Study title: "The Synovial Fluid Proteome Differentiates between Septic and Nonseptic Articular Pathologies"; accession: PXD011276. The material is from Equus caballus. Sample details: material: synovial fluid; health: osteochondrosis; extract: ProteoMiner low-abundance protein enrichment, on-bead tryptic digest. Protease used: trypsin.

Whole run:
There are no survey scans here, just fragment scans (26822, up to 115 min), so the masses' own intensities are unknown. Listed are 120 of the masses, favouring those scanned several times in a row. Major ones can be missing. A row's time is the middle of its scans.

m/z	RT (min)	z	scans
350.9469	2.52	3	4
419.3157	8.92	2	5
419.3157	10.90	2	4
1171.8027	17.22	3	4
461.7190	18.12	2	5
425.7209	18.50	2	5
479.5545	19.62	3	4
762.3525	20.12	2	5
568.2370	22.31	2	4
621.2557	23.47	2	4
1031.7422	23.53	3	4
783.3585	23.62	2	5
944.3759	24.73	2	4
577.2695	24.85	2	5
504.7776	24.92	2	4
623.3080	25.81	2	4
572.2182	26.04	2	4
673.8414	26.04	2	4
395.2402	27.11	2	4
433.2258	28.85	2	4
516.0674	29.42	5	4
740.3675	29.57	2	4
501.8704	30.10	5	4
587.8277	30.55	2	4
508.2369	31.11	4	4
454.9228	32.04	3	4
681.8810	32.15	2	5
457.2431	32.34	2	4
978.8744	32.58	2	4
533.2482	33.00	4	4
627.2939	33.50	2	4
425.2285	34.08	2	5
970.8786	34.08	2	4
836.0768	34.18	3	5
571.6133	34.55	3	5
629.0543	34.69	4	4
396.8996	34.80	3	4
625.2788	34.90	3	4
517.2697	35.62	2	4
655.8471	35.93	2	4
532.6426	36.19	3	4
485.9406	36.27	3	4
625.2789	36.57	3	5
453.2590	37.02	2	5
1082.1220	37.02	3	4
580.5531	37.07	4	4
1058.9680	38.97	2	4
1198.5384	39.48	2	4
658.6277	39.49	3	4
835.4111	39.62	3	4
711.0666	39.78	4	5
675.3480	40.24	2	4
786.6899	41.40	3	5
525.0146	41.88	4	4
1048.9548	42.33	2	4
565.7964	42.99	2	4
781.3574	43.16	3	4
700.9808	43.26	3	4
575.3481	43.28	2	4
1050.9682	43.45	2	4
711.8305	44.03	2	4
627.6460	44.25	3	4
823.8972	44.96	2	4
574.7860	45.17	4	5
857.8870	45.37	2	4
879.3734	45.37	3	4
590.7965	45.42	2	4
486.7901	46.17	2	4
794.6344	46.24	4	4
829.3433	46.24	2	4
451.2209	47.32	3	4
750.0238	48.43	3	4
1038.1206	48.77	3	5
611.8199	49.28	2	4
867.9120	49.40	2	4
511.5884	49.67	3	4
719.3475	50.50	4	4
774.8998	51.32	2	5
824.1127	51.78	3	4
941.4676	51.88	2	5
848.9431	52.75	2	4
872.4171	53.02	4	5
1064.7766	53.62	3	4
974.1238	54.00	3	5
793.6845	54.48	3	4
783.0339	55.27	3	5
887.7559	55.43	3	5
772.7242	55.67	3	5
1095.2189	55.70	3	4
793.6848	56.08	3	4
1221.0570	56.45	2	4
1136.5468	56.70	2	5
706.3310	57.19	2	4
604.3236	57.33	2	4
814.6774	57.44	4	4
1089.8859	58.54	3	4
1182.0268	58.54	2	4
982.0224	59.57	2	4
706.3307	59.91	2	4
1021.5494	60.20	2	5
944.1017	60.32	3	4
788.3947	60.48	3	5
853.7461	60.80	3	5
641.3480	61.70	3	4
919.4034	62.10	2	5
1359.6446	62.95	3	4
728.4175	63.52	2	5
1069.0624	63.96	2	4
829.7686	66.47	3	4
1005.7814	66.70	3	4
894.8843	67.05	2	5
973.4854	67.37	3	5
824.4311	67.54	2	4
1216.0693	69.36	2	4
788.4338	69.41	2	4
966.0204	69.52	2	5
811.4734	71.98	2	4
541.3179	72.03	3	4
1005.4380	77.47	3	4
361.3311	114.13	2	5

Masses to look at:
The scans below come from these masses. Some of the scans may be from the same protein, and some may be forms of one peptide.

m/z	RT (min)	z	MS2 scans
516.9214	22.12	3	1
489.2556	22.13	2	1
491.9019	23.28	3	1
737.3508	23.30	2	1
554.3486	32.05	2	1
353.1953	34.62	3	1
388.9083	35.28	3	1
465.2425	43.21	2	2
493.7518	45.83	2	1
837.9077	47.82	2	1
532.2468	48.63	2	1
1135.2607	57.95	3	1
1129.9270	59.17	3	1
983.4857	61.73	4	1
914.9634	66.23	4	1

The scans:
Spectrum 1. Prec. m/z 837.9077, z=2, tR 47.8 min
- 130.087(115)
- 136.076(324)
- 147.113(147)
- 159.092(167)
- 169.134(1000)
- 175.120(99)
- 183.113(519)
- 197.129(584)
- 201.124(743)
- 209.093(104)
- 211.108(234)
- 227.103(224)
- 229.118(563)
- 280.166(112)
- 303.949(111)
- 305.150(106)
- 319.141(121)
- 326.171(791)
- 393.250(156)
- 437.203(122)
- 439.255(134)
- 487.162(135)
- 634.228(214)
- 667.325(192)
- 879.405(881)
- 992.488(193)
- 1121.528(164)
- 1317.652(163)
Likeliest peptide: EVEPVELPN(+0.98)C(+57.02)NFVK
Posterior probability: 0.90
Alternative assignments: EVEPVELPNC(+57.02)N(+0.98)FVK [0.05]
The site of the modification is ambiguous.
From: Paraoxonase (PON1, A0A9L0T0M3)
Fragment annotation (top candidate): y1 (147.113) | y3 (393.250) | y5 (667.325) | y7 (879.405) | y8 (992.488) | y9 (1121.528) | y11 (1317.652) | b2 (229.118) | y1-NH3 (130.087) | b2-H2O (211.108) | b4-H2O (437.203) | a2 (201.124) | internal-PV-CO (169.134) | internal-PV (197.129) | internal-EP-H2O (209.093) | internal-EP (227.103) | internal-VEP (326.171) | internal-PVEL (439.255) | internal-PN(+0.98)C(+57.02)N (487.162) | internal-PN(+0.98)C(+57.02)NF (634.228)

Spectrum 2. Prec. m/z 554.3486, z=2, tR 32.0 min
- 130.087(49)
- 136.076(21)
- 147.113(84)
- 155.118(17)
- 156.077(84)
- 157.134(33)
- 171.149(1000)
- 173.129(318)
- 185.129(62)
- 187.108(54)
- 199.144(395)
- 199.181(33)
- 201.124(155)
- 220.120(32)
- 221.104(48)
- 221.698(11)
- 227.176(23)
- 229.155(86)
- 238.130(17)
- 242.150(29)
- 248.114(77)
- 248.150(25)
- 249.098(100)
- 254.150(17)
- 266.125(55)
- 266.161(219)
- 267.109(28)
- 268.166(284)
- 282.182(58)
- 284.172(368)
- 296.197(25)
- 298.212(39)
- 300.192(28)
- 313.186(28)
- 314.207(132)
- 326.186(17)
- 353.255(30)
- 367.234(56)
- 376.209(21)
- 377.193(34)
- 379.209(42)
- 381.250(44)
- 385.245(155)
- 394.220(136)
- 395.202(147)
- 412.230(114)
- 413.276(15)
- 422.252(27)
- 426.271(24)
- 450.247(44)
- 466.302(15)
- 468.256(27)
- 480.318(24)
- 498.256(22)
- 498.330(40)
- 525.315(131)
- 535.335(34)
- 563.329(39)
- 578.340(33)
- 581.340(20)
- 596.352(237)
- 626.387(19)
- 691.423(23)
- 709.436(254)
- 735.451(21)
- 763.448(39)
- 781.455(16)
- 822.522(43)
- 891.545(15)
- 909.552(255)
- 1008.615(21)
Likeliest peptide: VVSILAIQHK
Posterior probability: 0.99
From: Immunoglobulin heavy constant mu (IGHM, A0A5F5PLA4)
Fragment annotation: y1 (147.113) | y2 (284.172) | y3 (412.230) | y4 (525.315) | y5 (596.352) | y6 (709.436) | y7 (822.522) | y8 (909.552) | y9 (1008.615) | b2 (199.144) | y1-NH3 (130.087) | y2-H2O (266.161) | y3-H2O (394.220) | y3-NH3 (395.202) | y8-H2O (891.545) | b3-H2O (268.166) | b4-H2O (381.250) | a2 (171.149) | internal-LA-CO (157.134) | internal-SI-CO (173.129) | internal-LA (185.129) | internal-VS (187.108) | internal-IL-CO (199.181) | internal-SI (201.124) | internal-IL (227.176) | internal-QH-CO (238.130) | internal-IQ (242.150) | internal-QH (266.125) | internal-VSI-H2O (282.182) | internal-SIL-H2O (296.197) | internal-ILA (298.212) | internal-VSI (300.192) | internal-AIQ (313.186) | internal-SIL (314.207) | internal-IQH (379.209) | internal-SILA (385.245) | internal-VSIL (413.276) | internal-LAIQ (426.271) | internal-AIQH (450.247)

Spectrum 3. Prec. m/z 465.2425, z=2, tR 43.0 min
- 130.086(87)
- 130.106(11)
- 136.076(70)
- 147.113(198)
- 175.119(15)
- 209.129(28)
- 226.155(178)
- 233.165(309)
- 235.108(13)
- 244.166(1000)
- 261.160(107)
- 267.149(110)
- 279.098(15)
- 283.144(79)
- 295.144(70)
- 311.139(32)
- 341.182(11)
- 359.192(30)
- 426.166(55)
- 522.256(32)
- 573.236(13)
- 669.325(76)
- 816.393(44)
Likeliest peptide: IFFYDPK
Posterior probability: 0.99
From: Paraoxonase (PON1, A0A9L0T0M3)
Fragment annotation: y1 (147.113) | y2 (244.166) | y3 (359.192) | y4 (522.256) | y5 (669.325) | y6 (816.393) | b2 (261.160) | y1-NH3 (130.086) | y2-H2O (226.155) | y3-H2O (341.182) | a2 (233.165) | internal-FF-CO (267.149) | internal-YD (279.098) | internal-FY-CO (283.144) | internal-FF (295.144) | internal-FY (311.139) | internal-FYD (426.166) | internal-FFYD (573.236) | imm Y (136.076)

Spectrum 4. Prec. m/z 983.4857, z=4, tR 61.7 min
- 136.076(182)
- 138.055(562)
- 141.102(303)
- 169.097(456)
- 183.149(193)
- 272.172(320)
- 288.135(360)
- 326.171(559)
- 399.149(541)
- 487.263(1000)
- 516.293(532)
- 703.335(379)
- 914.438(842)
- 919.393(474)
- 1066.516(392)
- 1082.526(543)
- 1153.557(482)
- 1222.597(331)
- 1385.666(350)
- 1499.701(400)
Likeliest peptide: HPPLAPADDPAAFSMLAPLDPLGHNYGVYTVTDQSPR
Posterior probability: 0.90
From: Cartilage intermediate layer protein 2 (CILP2, F7CCP9)
Fragment annotation: y2 (272.172) | y4 (487.263) | y6 (703.335) | y9 (1066.516) | y11 (1222.597) | y12 (1385.666) | y13 (1499.701) | b5 (516.293) | b9 (914.438) | b11 (1082.526) | b12 (1153.557) | internal-AP-CO (141.102) | internal-AP (169.097) | internal-PLD (326.171) | internal-PADD (399.149) | imm Y (136.076)

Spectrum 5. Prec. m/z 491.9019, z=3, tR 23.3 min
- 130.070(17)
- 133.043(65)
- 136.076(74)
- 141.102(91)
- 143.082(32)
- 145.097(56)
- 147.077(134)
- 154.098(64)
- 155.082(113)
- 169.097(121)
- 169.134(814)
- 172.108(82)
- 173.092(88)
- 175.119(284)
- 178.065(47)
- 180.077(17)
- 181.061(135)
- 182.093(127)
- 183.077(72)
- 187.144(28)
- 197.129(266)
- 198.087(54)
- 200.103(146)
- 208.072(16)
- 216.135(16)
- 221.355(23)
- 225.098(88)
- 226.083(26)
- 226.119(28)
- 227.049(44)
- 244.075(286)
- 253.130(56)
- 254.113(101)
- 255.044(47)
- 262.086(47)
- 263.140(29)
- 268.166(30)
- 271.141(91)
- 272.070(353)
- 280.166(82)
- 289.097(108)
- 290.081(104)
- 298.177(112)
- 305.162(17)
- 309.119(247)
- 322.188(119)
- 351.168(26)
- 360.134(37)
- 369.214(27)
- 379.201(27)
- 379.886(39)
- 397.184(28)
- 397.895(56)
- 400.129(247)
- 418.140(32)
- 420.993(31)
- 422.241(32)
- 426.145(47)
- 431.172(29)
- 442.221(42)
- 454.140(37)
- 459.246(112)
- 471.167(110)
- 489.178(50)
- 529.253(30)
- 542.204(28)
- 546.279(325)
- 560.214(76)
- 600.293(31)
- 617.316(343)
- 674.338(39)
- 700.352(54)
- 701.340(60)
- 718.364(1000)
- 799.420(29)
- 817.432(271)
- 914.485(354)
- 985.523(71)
Likeliest peptide: EC(+57.02)QAAPVTASHFR
Posterior probability: 0.99
From: Cartilage intermediate layer protein 2 (CILP2, F7CCP9)
Fragment annotation: y1 (175.119) | y2 (322.188) | y3 (459.246) | y4 (546.279) | y5 (617.316) | y6 (718.364) | y7 (817.432) | y8 (914.485) | y9 (985.523) | b2 (290.081) | b3 (418.140) | b4 (489.178) | b5 (560.214) | y2-NH3 (305.162) | y3-NH3 (442.221) | y4-NH3 (529.253) | y5-NH3 (600.293) | y6-H2O (700.352) | y6-NH3 (701.340) | y7-H2O (799.420) | b2-H2O (272.070) | b3-H2O (400.129) | b4-H2O (471.167) | b5-H2O (542.204) | a2 (262.086) | internal-AP-CO (141.102) | internal-AA (143.082) | internal-TA-CO (145.097) | internal-TA-H2O (155.082) | internal-AP (169.097) | internal-PV-CO (169.134) | internal-QA-CO (172.108) | internal-TA (173.092) | internal-PV (197.129) | internal-QA (200.103) | internal-SH (225.098) | internal-APV (268.166) | internal-QAA (271.141) | internal-PVT-H2O (280.166) | internal-C(+57.02)Q (289.097) | internal-PVT (298.177) | internal-C(+57.02)QA (360.134) | internal-APVT (369.214) | internal-TASH (397.184) | internal-C(+57.02)QAA (431.172) | imm C(cam) (133.043)

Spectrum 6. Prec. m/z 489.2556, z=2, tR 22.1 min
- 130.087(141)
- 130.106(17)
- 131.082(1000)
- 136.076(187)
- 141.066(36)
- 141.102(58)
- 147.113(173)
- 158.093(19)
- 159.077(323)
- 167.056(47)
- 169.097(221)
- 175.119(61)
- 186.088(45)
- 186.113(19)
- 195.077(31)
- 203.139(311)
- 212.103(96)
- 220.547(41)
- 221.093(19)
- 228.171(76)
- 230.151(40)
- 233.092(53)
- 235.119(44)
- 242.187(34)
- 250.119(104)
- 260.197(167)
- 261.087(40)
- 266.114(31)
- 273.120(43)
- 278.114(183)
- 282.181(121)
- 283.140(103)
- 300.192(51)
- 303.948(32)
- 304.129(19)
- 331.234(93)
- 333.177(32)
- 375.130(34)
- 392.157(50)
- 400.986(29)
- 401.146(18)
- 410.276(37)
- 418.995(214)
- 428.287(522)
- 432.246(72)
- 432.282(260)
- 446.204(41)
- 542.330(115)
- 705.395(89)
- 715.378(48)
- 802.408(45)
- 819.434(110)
Likeliest peptide: SANYNPALK
Posterior probability: 0.99
From: Immunoglobulin heavy constant mu (IGHM, A0A5F5PLA4)
Fragment annotation: y1 (147.113) | y2 (260.197) | y3 (331.234) | y4 (428.287) | y5 (542.330) | y6 (705.395) | y7 (819.434) | b2 (159.077) | b3 (273.120) | y1-NH3 (130.087) | y2-H2O (242.187) | y4-H2O (410.276) | y7-NH3 (802.408) | b2-H2O (141.066) | a2 (131.082) | internal-PA-CO (141.102) | internal-AN-CO (158.093) | internal-PA (169.097) | internal-AN (186.088) | internal-NP (212.103) | internal-NY-CO (250.119) | internal-NY (278.114) | internal-PAL (282.181) | internal-NPA (283.140) | internal-NYN (392.157) | internal-YNPA (446.204) | imm Y (136.076)

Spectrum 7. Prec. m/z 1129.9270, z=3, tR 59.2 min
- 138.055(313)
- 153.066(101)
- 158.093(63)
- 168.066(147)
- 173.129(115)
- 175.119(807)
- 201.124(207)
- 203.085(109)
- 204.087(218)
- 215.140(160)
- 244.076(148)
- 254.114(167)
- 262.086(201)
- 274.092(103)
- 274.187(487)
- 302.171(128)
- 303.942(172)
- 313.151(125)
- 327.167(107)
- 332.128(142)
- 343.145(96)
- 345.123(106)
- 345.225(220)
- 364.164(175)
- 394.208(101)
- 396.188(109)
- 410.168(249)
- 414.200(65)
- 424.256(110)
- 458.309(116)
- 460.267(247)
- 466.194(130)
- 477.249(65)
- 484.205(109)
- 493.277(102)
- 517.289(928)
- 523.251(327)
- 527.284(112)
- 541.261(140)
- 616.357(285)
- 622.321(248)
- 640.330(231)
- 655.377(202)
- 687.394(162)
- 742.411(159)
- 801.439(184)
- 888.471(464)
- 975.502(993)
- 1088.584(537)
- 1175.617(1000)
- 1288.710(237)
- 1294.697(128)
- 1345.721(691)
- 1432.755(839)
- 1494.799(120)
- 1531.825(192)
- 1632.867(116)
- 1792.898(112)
Likeliest peptide: ESGPGLVKPSQTLSLTC(+57.02)TVSGLSLSSNAVGWVR
Posterior probability: 0.99
From: a variant or close relative of Immunoglobulin heavy constant mu (IGHM, A0A5F5PLA4)
Fragment annotation: y1 (175.119) | y2 (274.187) | y3 (460.267) | y4 (517.289) | y5 (616.357) | y6 (687.394) | y7 (801.439) | y8 (888.471) | y9 (975.502) | y10 (1088.584) | y11 (1175.617) | y12 (1288.710) | y13 (1345.721) | y14 (1432.755) | y15 (1531.825) | y16 (1632.867) | y17 (1792.898) | b6 (541.261) | b7 (640.330) | b13 (1294.697) | y1-NH3 (158.093) | b5-H2O (410.168) | b6-H2O (523.251) | b7-H2O (622.321) | internal-LS-CO (173.129) | internal-LS (201.124) | internal-TL (215.140) | internal-TC(+57.02)-H2O (244.076) | internal-TC(+57.02) (262.086) | internal-TLS (302.171) | internal-PSQ (313.151) | internal-PSQT (414.200) | internal-PSQTL (527.284)

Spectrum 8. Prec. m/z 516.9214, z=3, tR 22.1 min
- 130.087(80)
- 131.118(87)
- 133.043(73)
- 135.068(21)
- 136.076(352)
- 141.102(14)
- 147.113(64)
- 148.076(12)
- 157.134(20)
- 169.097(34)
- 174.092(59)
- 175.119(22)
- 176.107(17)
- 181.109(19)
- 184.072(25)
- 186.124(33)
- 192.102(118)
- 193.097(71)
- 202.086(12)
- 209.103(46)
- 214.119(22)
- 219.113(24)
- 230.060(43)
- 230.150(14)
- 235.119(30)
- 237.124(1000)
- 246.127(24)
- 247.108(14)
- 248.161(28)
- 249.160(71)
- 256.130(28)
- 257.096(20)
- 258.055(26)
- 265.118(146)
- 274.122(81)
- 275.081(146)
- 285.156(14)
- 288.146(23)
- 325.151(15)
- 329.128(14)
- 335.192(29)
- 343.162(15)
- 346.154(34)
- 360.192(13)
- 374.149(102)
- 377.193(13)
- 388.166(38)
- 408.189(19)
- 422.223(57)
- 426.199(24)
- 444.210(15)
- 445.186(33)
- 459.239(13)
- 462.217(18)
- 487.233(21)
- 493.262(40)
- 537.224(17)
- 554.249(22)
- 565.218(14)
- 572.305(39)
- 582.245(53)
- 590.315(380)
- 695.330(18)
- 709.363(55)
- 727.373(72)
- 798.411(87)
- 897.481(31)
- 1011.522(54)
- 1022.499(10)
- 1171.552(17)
Likeliest peptide: TYIC(+57.02)NVAHPASSTK
Posterior probability: 0.99
From: Immunoglobulin heavy constant mu (IGHM, A0A5F5PLA4)
Fragment annotation: y1 (147.113) | y2 (248.161) | y3 (335.192) | y4 (422.223) | y5 (493.262) | y6 (590.315) | y7 (727.373) | y8 (798.411) | y9 (897.481) | y10 (1011.522) | y11 (1171.552) | b2 (265.118) | y1-NH3 (130.087) | y2-H2O (230.150) | y6-H2O (572.305) | y7-H2O (709.363) | b2-H2O (247.108) | b3-H2O (360.192) | a2 (237.124) | internal-PA-CO (141.102) | internal-PA (169.097) | internal-AH-CO (181.109) | internal-NV-CO (186.124) | internal-AH (209.103) | internal-NV (214.119) | internal-HP (235.119) | internal-IC(+57.02)-CO (246.127) | internal-PAS (256.130) | internal-IC(+57.02) (274.122) | internal-C(+57.02)N (275.081) | internal-NVA (285.156) | internal-PASS (343.162) | internal-C(+57.02)NV (374.149) | internal-AHPA (377.193) | internal-IC(+57.02)N (388.166) | internal-PASST (444.210) | internal-C(+57.02)NVA (445.186) | internal-IC(+57.02)NV (487.233) | imm C(cam) (133.043) | imm Y (136.076)

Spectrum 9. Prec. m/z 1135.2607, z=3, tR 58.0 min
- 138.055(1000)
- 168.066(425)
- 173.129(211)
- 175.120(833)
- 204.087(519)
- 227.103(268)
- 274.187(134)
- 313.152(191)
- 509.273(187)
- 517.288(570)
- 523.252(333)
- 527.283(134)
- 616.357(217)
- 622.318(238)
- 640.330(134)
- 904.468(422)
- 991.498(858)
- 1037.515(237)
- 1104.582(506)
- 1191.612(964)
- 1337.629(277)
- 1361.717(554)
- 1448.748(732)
Likeliest peptide: no reliable match

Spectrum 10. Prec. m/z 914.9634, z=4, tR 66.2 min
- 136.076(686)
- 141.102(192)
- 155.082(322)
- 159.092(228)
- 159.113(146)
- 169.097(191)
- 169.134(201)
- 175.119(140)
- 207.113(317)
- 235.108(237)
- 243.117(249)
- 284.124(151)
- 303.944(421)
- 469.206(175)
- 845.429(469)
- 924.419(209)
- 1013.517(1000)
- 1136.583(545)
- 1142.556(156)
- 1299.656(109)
Likeliest peptide: AYANDKFNPNEQVEGVVVTLVNLEPAPGFSANPR
Posterior probability: 0.60
From: Cartilage intermediate layer protein 2 (CILP2, F7CCP9), if the peptide is right
Fragment annotation: y1 (175.119) | y8 (845.429) | y10 (1013.517) | y11 (1142.556) | b2 (235.108) | b8 (924.419) | a2 (207.113) | internal-PA-CO (141.102) | internal-PG (155.082) | internal-PA (169.097) | internal-PNEQ (469.206) | imm Y (136.076)

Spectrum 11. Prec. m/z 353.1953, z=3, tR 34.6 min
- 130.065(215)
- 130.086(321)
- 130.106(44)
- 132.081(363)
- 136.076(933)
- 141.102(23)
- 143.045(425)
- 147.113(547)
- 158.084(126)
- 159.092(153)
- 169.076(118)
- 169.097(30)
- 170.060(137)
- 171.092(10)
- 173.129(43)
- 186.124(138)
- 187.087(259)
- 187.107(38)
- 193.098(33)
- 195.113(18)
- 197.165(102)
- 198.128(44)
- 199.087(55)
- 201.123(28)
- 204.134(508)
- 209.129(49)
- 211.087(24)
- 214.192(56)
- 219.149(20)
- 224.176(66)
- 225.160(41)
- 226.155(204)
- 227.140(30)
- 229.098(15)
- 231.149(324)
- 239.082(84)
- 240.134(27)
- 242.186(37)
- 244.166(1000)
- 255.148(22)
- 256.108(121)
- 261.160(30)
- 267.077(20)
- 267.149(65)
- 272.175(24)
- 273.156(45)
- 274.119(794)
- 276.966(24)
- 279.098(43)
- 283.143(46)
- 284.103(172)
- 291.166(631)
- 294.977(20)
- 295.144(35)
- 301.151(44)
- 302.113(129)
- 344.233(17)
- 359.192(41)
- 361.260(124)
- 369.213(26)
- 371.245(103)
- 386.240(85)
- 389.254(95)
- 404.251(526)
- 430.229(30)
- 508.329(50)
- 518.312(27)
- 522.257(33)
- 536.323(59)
Compared with scan 3, this peptide measures about 128.09 Da heavier. Shared peaks include that scan's y1, y2, y3 and y4. Moved by the same mass: that scan's b2 to 389.254 (b3 here).
Likeliest peptide: KIFFYDPK
Posterior probability: 0.99
From: Paraoxonase (PON1, A0A9L0T0M3)
Fragment annotation: y1 (147.113) | y2 (244.166) | y3 (359.192) | y4 (522.257) | b2 (242.186) | b3 (389.254) | b4 (536.323) | y1-NH3 (130.086) | y2-H2O (226.155) | y2-NH3 (227.140) | b2-H2O (224.176) | b2-NH3 (225.160) | b3-H2O (371.245) | b3-H2O++ (186.124) | b4-H2O (518.312) | a2 (214.192) | a3 (361.260) | a4 (508.329) | imm Y (136.076)

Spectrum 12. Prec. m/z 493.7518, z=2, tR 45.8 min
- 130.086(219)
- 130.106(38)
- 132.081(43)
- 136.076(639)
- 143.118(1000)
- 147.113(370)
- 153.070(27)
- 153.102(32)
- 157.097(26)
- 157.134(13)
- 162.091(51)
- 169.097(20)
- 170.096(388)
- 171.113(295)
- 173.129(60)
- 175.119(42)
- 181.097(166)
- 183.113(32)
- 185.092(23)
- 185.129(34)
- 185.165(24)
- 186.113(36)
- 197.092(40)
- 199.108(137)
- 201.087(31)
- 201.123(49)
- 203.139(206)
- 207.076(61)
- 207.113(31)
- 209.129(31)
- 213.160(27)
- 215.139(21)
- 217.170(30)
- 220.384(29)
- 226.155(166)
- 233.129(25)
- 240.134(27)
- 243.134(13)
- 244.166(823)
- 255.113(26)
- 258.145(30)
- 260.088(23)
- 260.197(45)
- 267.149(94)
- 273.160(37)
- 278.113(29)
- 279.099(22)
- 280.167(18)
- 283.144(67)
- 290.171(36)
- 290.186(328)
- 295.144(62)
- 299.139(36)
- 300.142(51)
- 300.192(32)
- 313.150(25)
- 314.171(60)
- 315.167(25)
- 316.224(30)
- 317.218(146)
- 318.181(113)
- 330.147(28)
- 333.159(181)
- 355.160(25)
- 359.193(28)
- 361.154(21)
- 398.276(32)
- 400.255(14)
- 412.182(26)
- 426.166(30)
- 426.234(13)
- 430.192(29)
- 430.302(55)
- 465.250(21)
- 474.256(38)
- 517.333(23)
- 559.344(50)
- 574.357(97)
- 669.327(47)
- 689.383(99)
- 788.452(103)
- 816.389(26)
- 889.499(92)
Against scan 3, the neutral mass is about 57.02 Da heavier. The peaks in common include scan 3's y1, y2, y3, y5 and y6. Shifted by that mass: scan 3's b2 to 318.181.
Likeliest peptide: (+57.02)-IFFYDPK
Posterior probability: 0.90
From: Paraoxonase (PON1, A0A9L0T0M3)
Fragment annotation: y1 (147.113) | y2 (244.166) | y3 (359.193) | y5 (669.327) | y6 (816.389) | b1 (171.113) | b2 (318.181) | b3 (465.250) | y1-NH3 (130.086) | y2-H2O (226.155) | a1 (143.118) | a2 (290.186) | internal-FF-CO (267.149) | internal-YD (279.099) | internal-FF (295.144) | internal-FYD (426.166) | imm Y (136.076)

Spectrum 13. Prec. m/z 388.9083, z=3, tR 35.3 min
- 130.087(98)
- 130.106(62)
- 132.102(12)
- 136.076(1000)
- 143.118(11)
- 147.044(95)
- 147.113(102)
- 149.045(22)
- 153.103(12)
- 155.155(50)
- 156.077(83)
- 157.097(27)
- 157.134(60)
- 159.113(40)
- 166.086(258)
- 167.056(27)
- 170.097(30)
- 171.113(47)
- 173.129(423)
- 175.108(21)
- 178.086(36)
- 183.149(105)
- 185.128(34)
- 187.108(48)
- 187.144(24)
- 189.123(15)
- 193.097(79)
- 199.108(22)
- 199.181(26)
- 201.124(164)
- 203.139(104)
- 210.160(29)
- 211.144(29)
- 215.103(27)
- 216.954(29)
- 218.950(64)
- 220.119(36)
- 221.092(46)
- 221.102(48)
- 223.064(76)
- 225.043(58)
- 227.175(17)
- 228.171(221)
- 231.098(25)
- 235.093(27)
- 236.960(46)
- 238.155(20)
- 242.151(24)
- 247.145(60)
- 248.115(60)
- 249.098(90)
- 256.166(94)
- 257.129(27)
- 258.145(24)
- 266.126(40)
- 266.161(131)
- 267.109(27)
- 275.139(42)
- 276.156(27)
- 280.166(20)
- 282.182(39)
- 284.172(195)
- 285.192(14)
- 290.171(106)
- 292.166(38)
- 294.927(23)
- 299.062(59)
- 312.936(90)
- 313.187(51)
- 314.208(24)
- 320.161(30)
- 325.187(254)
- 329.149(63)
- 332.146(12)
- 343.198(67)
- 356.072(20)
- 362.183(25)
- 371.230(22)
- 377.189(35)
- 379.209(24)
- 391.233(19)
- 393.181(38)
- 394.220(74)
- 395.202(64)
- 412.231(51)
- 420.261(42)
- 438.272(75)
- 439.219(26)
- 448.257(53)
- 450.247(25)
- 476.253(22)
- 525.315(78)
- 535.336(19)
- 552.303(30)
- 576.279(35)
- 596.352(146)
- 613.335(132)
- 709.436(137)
Against scan 2, this peptide measures about 57.02 Da heavier. Shared peaks include scan 2's y1, y2, y3, y4, y5 and y6. Moved by the same mass: that scan's b2 to 256.166.
Likeliest peptide: (+57.02)-VVSILAIQHK
Posterior probability: 0.85
From: Immunoglobulin heavy constant mu (IGHM, A0A5F5PLA4)
Fragment annotation: y1 (147.113) | y2 (284.172) | y3 (412.231) | y4 (525.315) | y5 (596.352) | y6 (709.436) | b1 (157.097) | b2 (256.166) | b3 (343.198) | y1-NH3 (130.087) | y2-H2O (266.161) | y3-H2O (394.220) | y3-NH3 (395.202) | b2-H2O (238.155) | b3-H2O (325.187) | b4-H2O (438.272) | a2 (228.171) | internal-AIQ (313.187) | internal-SIL (314.208) | internal-IQH (379.209) | internal-AIQH (450.247)

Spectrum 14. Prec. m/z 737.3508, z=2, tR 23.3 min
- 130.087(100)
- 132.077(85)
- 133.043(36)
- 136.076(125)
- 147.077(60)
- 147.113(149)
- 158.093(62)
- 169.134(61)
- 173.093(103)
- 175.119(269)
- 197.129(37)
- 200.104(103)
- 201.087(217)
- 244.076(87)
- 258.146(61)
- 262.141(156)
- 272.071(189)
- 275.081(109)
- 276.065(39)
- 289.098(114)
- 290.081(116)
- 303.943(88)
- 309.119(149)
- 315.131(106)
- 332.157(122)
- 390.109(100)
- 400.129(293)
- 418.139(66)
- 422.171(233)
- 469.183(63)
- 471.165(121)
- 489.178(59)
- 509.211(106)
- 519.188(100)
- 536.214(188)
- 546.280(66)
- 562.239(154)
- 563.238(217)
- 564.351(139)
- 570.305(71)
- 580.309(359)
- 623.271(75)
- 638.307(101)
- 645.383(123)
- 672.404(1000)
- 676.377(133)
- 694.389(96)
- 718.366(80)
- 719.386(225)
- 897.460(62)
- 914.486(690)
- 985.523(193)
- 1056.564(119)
Same neutral mass as scan 5, at another charge and at about the same time. Shared peaks include that scan's b2, b3, b4, y1, y4, y6, y8 and y9.
Likeliest peptide: EC(+57.02)QAAPVTASHFR
Posterior probability: 0.99
From: Cartilage intermediate layer protein 2 (CILP2, F7CCP9)
Fragment annotation: y1 (175.119) | y4 (546.280) | y6 (718.366) | y8 (914.486) | y9 (985.523) | y10 (1056.564) | b2 (290.081) | b3 (418.139) | b4 (489.178) | y1-NH3 (158.093) | y8-NH3 (897.460) | b2-H2O (272.071) | b3-H2O (400.129) | b4-H2O (471.165) | imm C(cam) (133.043)

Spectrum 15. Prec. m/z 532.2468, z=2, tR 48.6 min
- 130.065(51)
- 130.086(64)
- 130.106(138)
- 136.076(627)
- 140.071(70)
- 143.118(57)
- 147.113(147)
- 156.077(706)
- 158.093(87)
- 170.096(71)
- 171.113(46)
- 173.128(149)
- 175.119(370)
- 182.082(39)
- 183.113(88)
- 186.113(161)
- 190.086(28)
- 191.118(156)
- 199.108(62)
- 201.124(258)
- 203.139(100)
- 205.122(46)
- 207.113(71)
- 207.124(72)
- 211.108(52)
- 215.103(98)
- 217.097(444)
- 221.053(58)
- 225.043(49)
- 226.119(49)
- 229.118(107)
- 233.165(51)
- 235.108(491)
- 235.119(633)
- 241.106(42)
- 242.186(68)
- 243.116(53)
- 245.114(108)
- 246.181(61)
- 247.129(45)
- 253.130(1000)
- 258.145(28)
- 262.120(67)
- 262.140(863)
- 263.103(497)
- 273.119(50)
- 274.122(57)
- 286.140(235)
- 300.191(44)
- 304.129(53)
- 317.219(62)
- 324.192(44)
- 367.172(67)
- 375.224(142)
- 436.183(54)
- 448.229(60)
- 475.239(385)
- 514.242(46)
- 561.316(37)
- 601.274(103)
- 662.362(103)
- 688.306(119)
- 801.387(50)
Likeliest peptide: FDLSSFNPH
Posterior probability: 0.99
From: Paraoxonase (PON1, A0A9L0T0M3)
Fragment annotation: y1 (156.077) | y2 (253.130) | y3 (367.172) | y4 (514.242) | y5 (601.274) | y6 (688.306) | y7 (801.387) | b2 (263.103) | y2-H2O (235.119) | a2 (235.108) | internal-SSFN (436.183)

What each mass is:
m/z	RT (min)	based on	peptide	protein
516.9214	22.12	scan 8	TYIC(+57.02)NVAHPASSTK	IGHM
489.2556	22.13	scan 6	SANYNPALK	IGHM
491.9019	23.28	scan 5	EC(+57.02)QAAPVTASHFR	CILP2
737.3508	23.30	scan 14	EC(+57.02)QAAPVTASHFR	CILP2
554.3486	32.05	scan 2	VVSILAIQHK	IGHM
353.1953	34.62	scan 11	KIFFYDPK	PON1
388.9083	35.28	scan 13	(+57.02)-VVSILAIQHK	IGHM
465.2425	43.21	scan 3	IFFYDPK	PON1
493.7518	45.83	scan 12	(+57.02)-IFFYDPK	PON1
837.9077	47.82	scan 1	EVEPVELPN(+0.98)C(+57.02)NFVK (site uncertain)	PON1
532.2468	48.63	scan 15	FDLSSFNPH	PON1
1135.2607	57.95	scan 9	unlabelled	-
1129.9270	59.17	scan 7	ESGPGLVKPSQTLSLTC(+57.02)TVSGLSLSSNAVGWVR	a variant or close relative of IGHM
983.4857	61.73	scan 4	HPPLAPADDPAAFSMLAPLDPLGHNYGVYTVTDQSPR	CILP2
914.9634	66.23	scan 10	AYANDKFNPNEQVEGVVVTLVNLEPAPGFSANPR (uncertain)	CILP2, if the peptide is right

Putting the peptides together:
- Scans 1, 3, 11, 12 and 15: 4 peptides of Paraoxonase (PON1, A0A9L0T0M3). These scans cover residues 33-46, 107-115 and 290-297 of its 355 residues.
- Scans 2, 6, 7, 8 and 13: 4 peptides of Immunoglobulin heavy constant mu (IGHM, A0A5F5PLA4) or of its close relatives.
- Scans 4, 5 and 14: 2 peptides of Cartilage intermediate layer protein 2 (CILP2, F7CCP9). These scans cover residues 887-899 and 1035-1071 of its 1157 residues. Scan 10 may belong here too.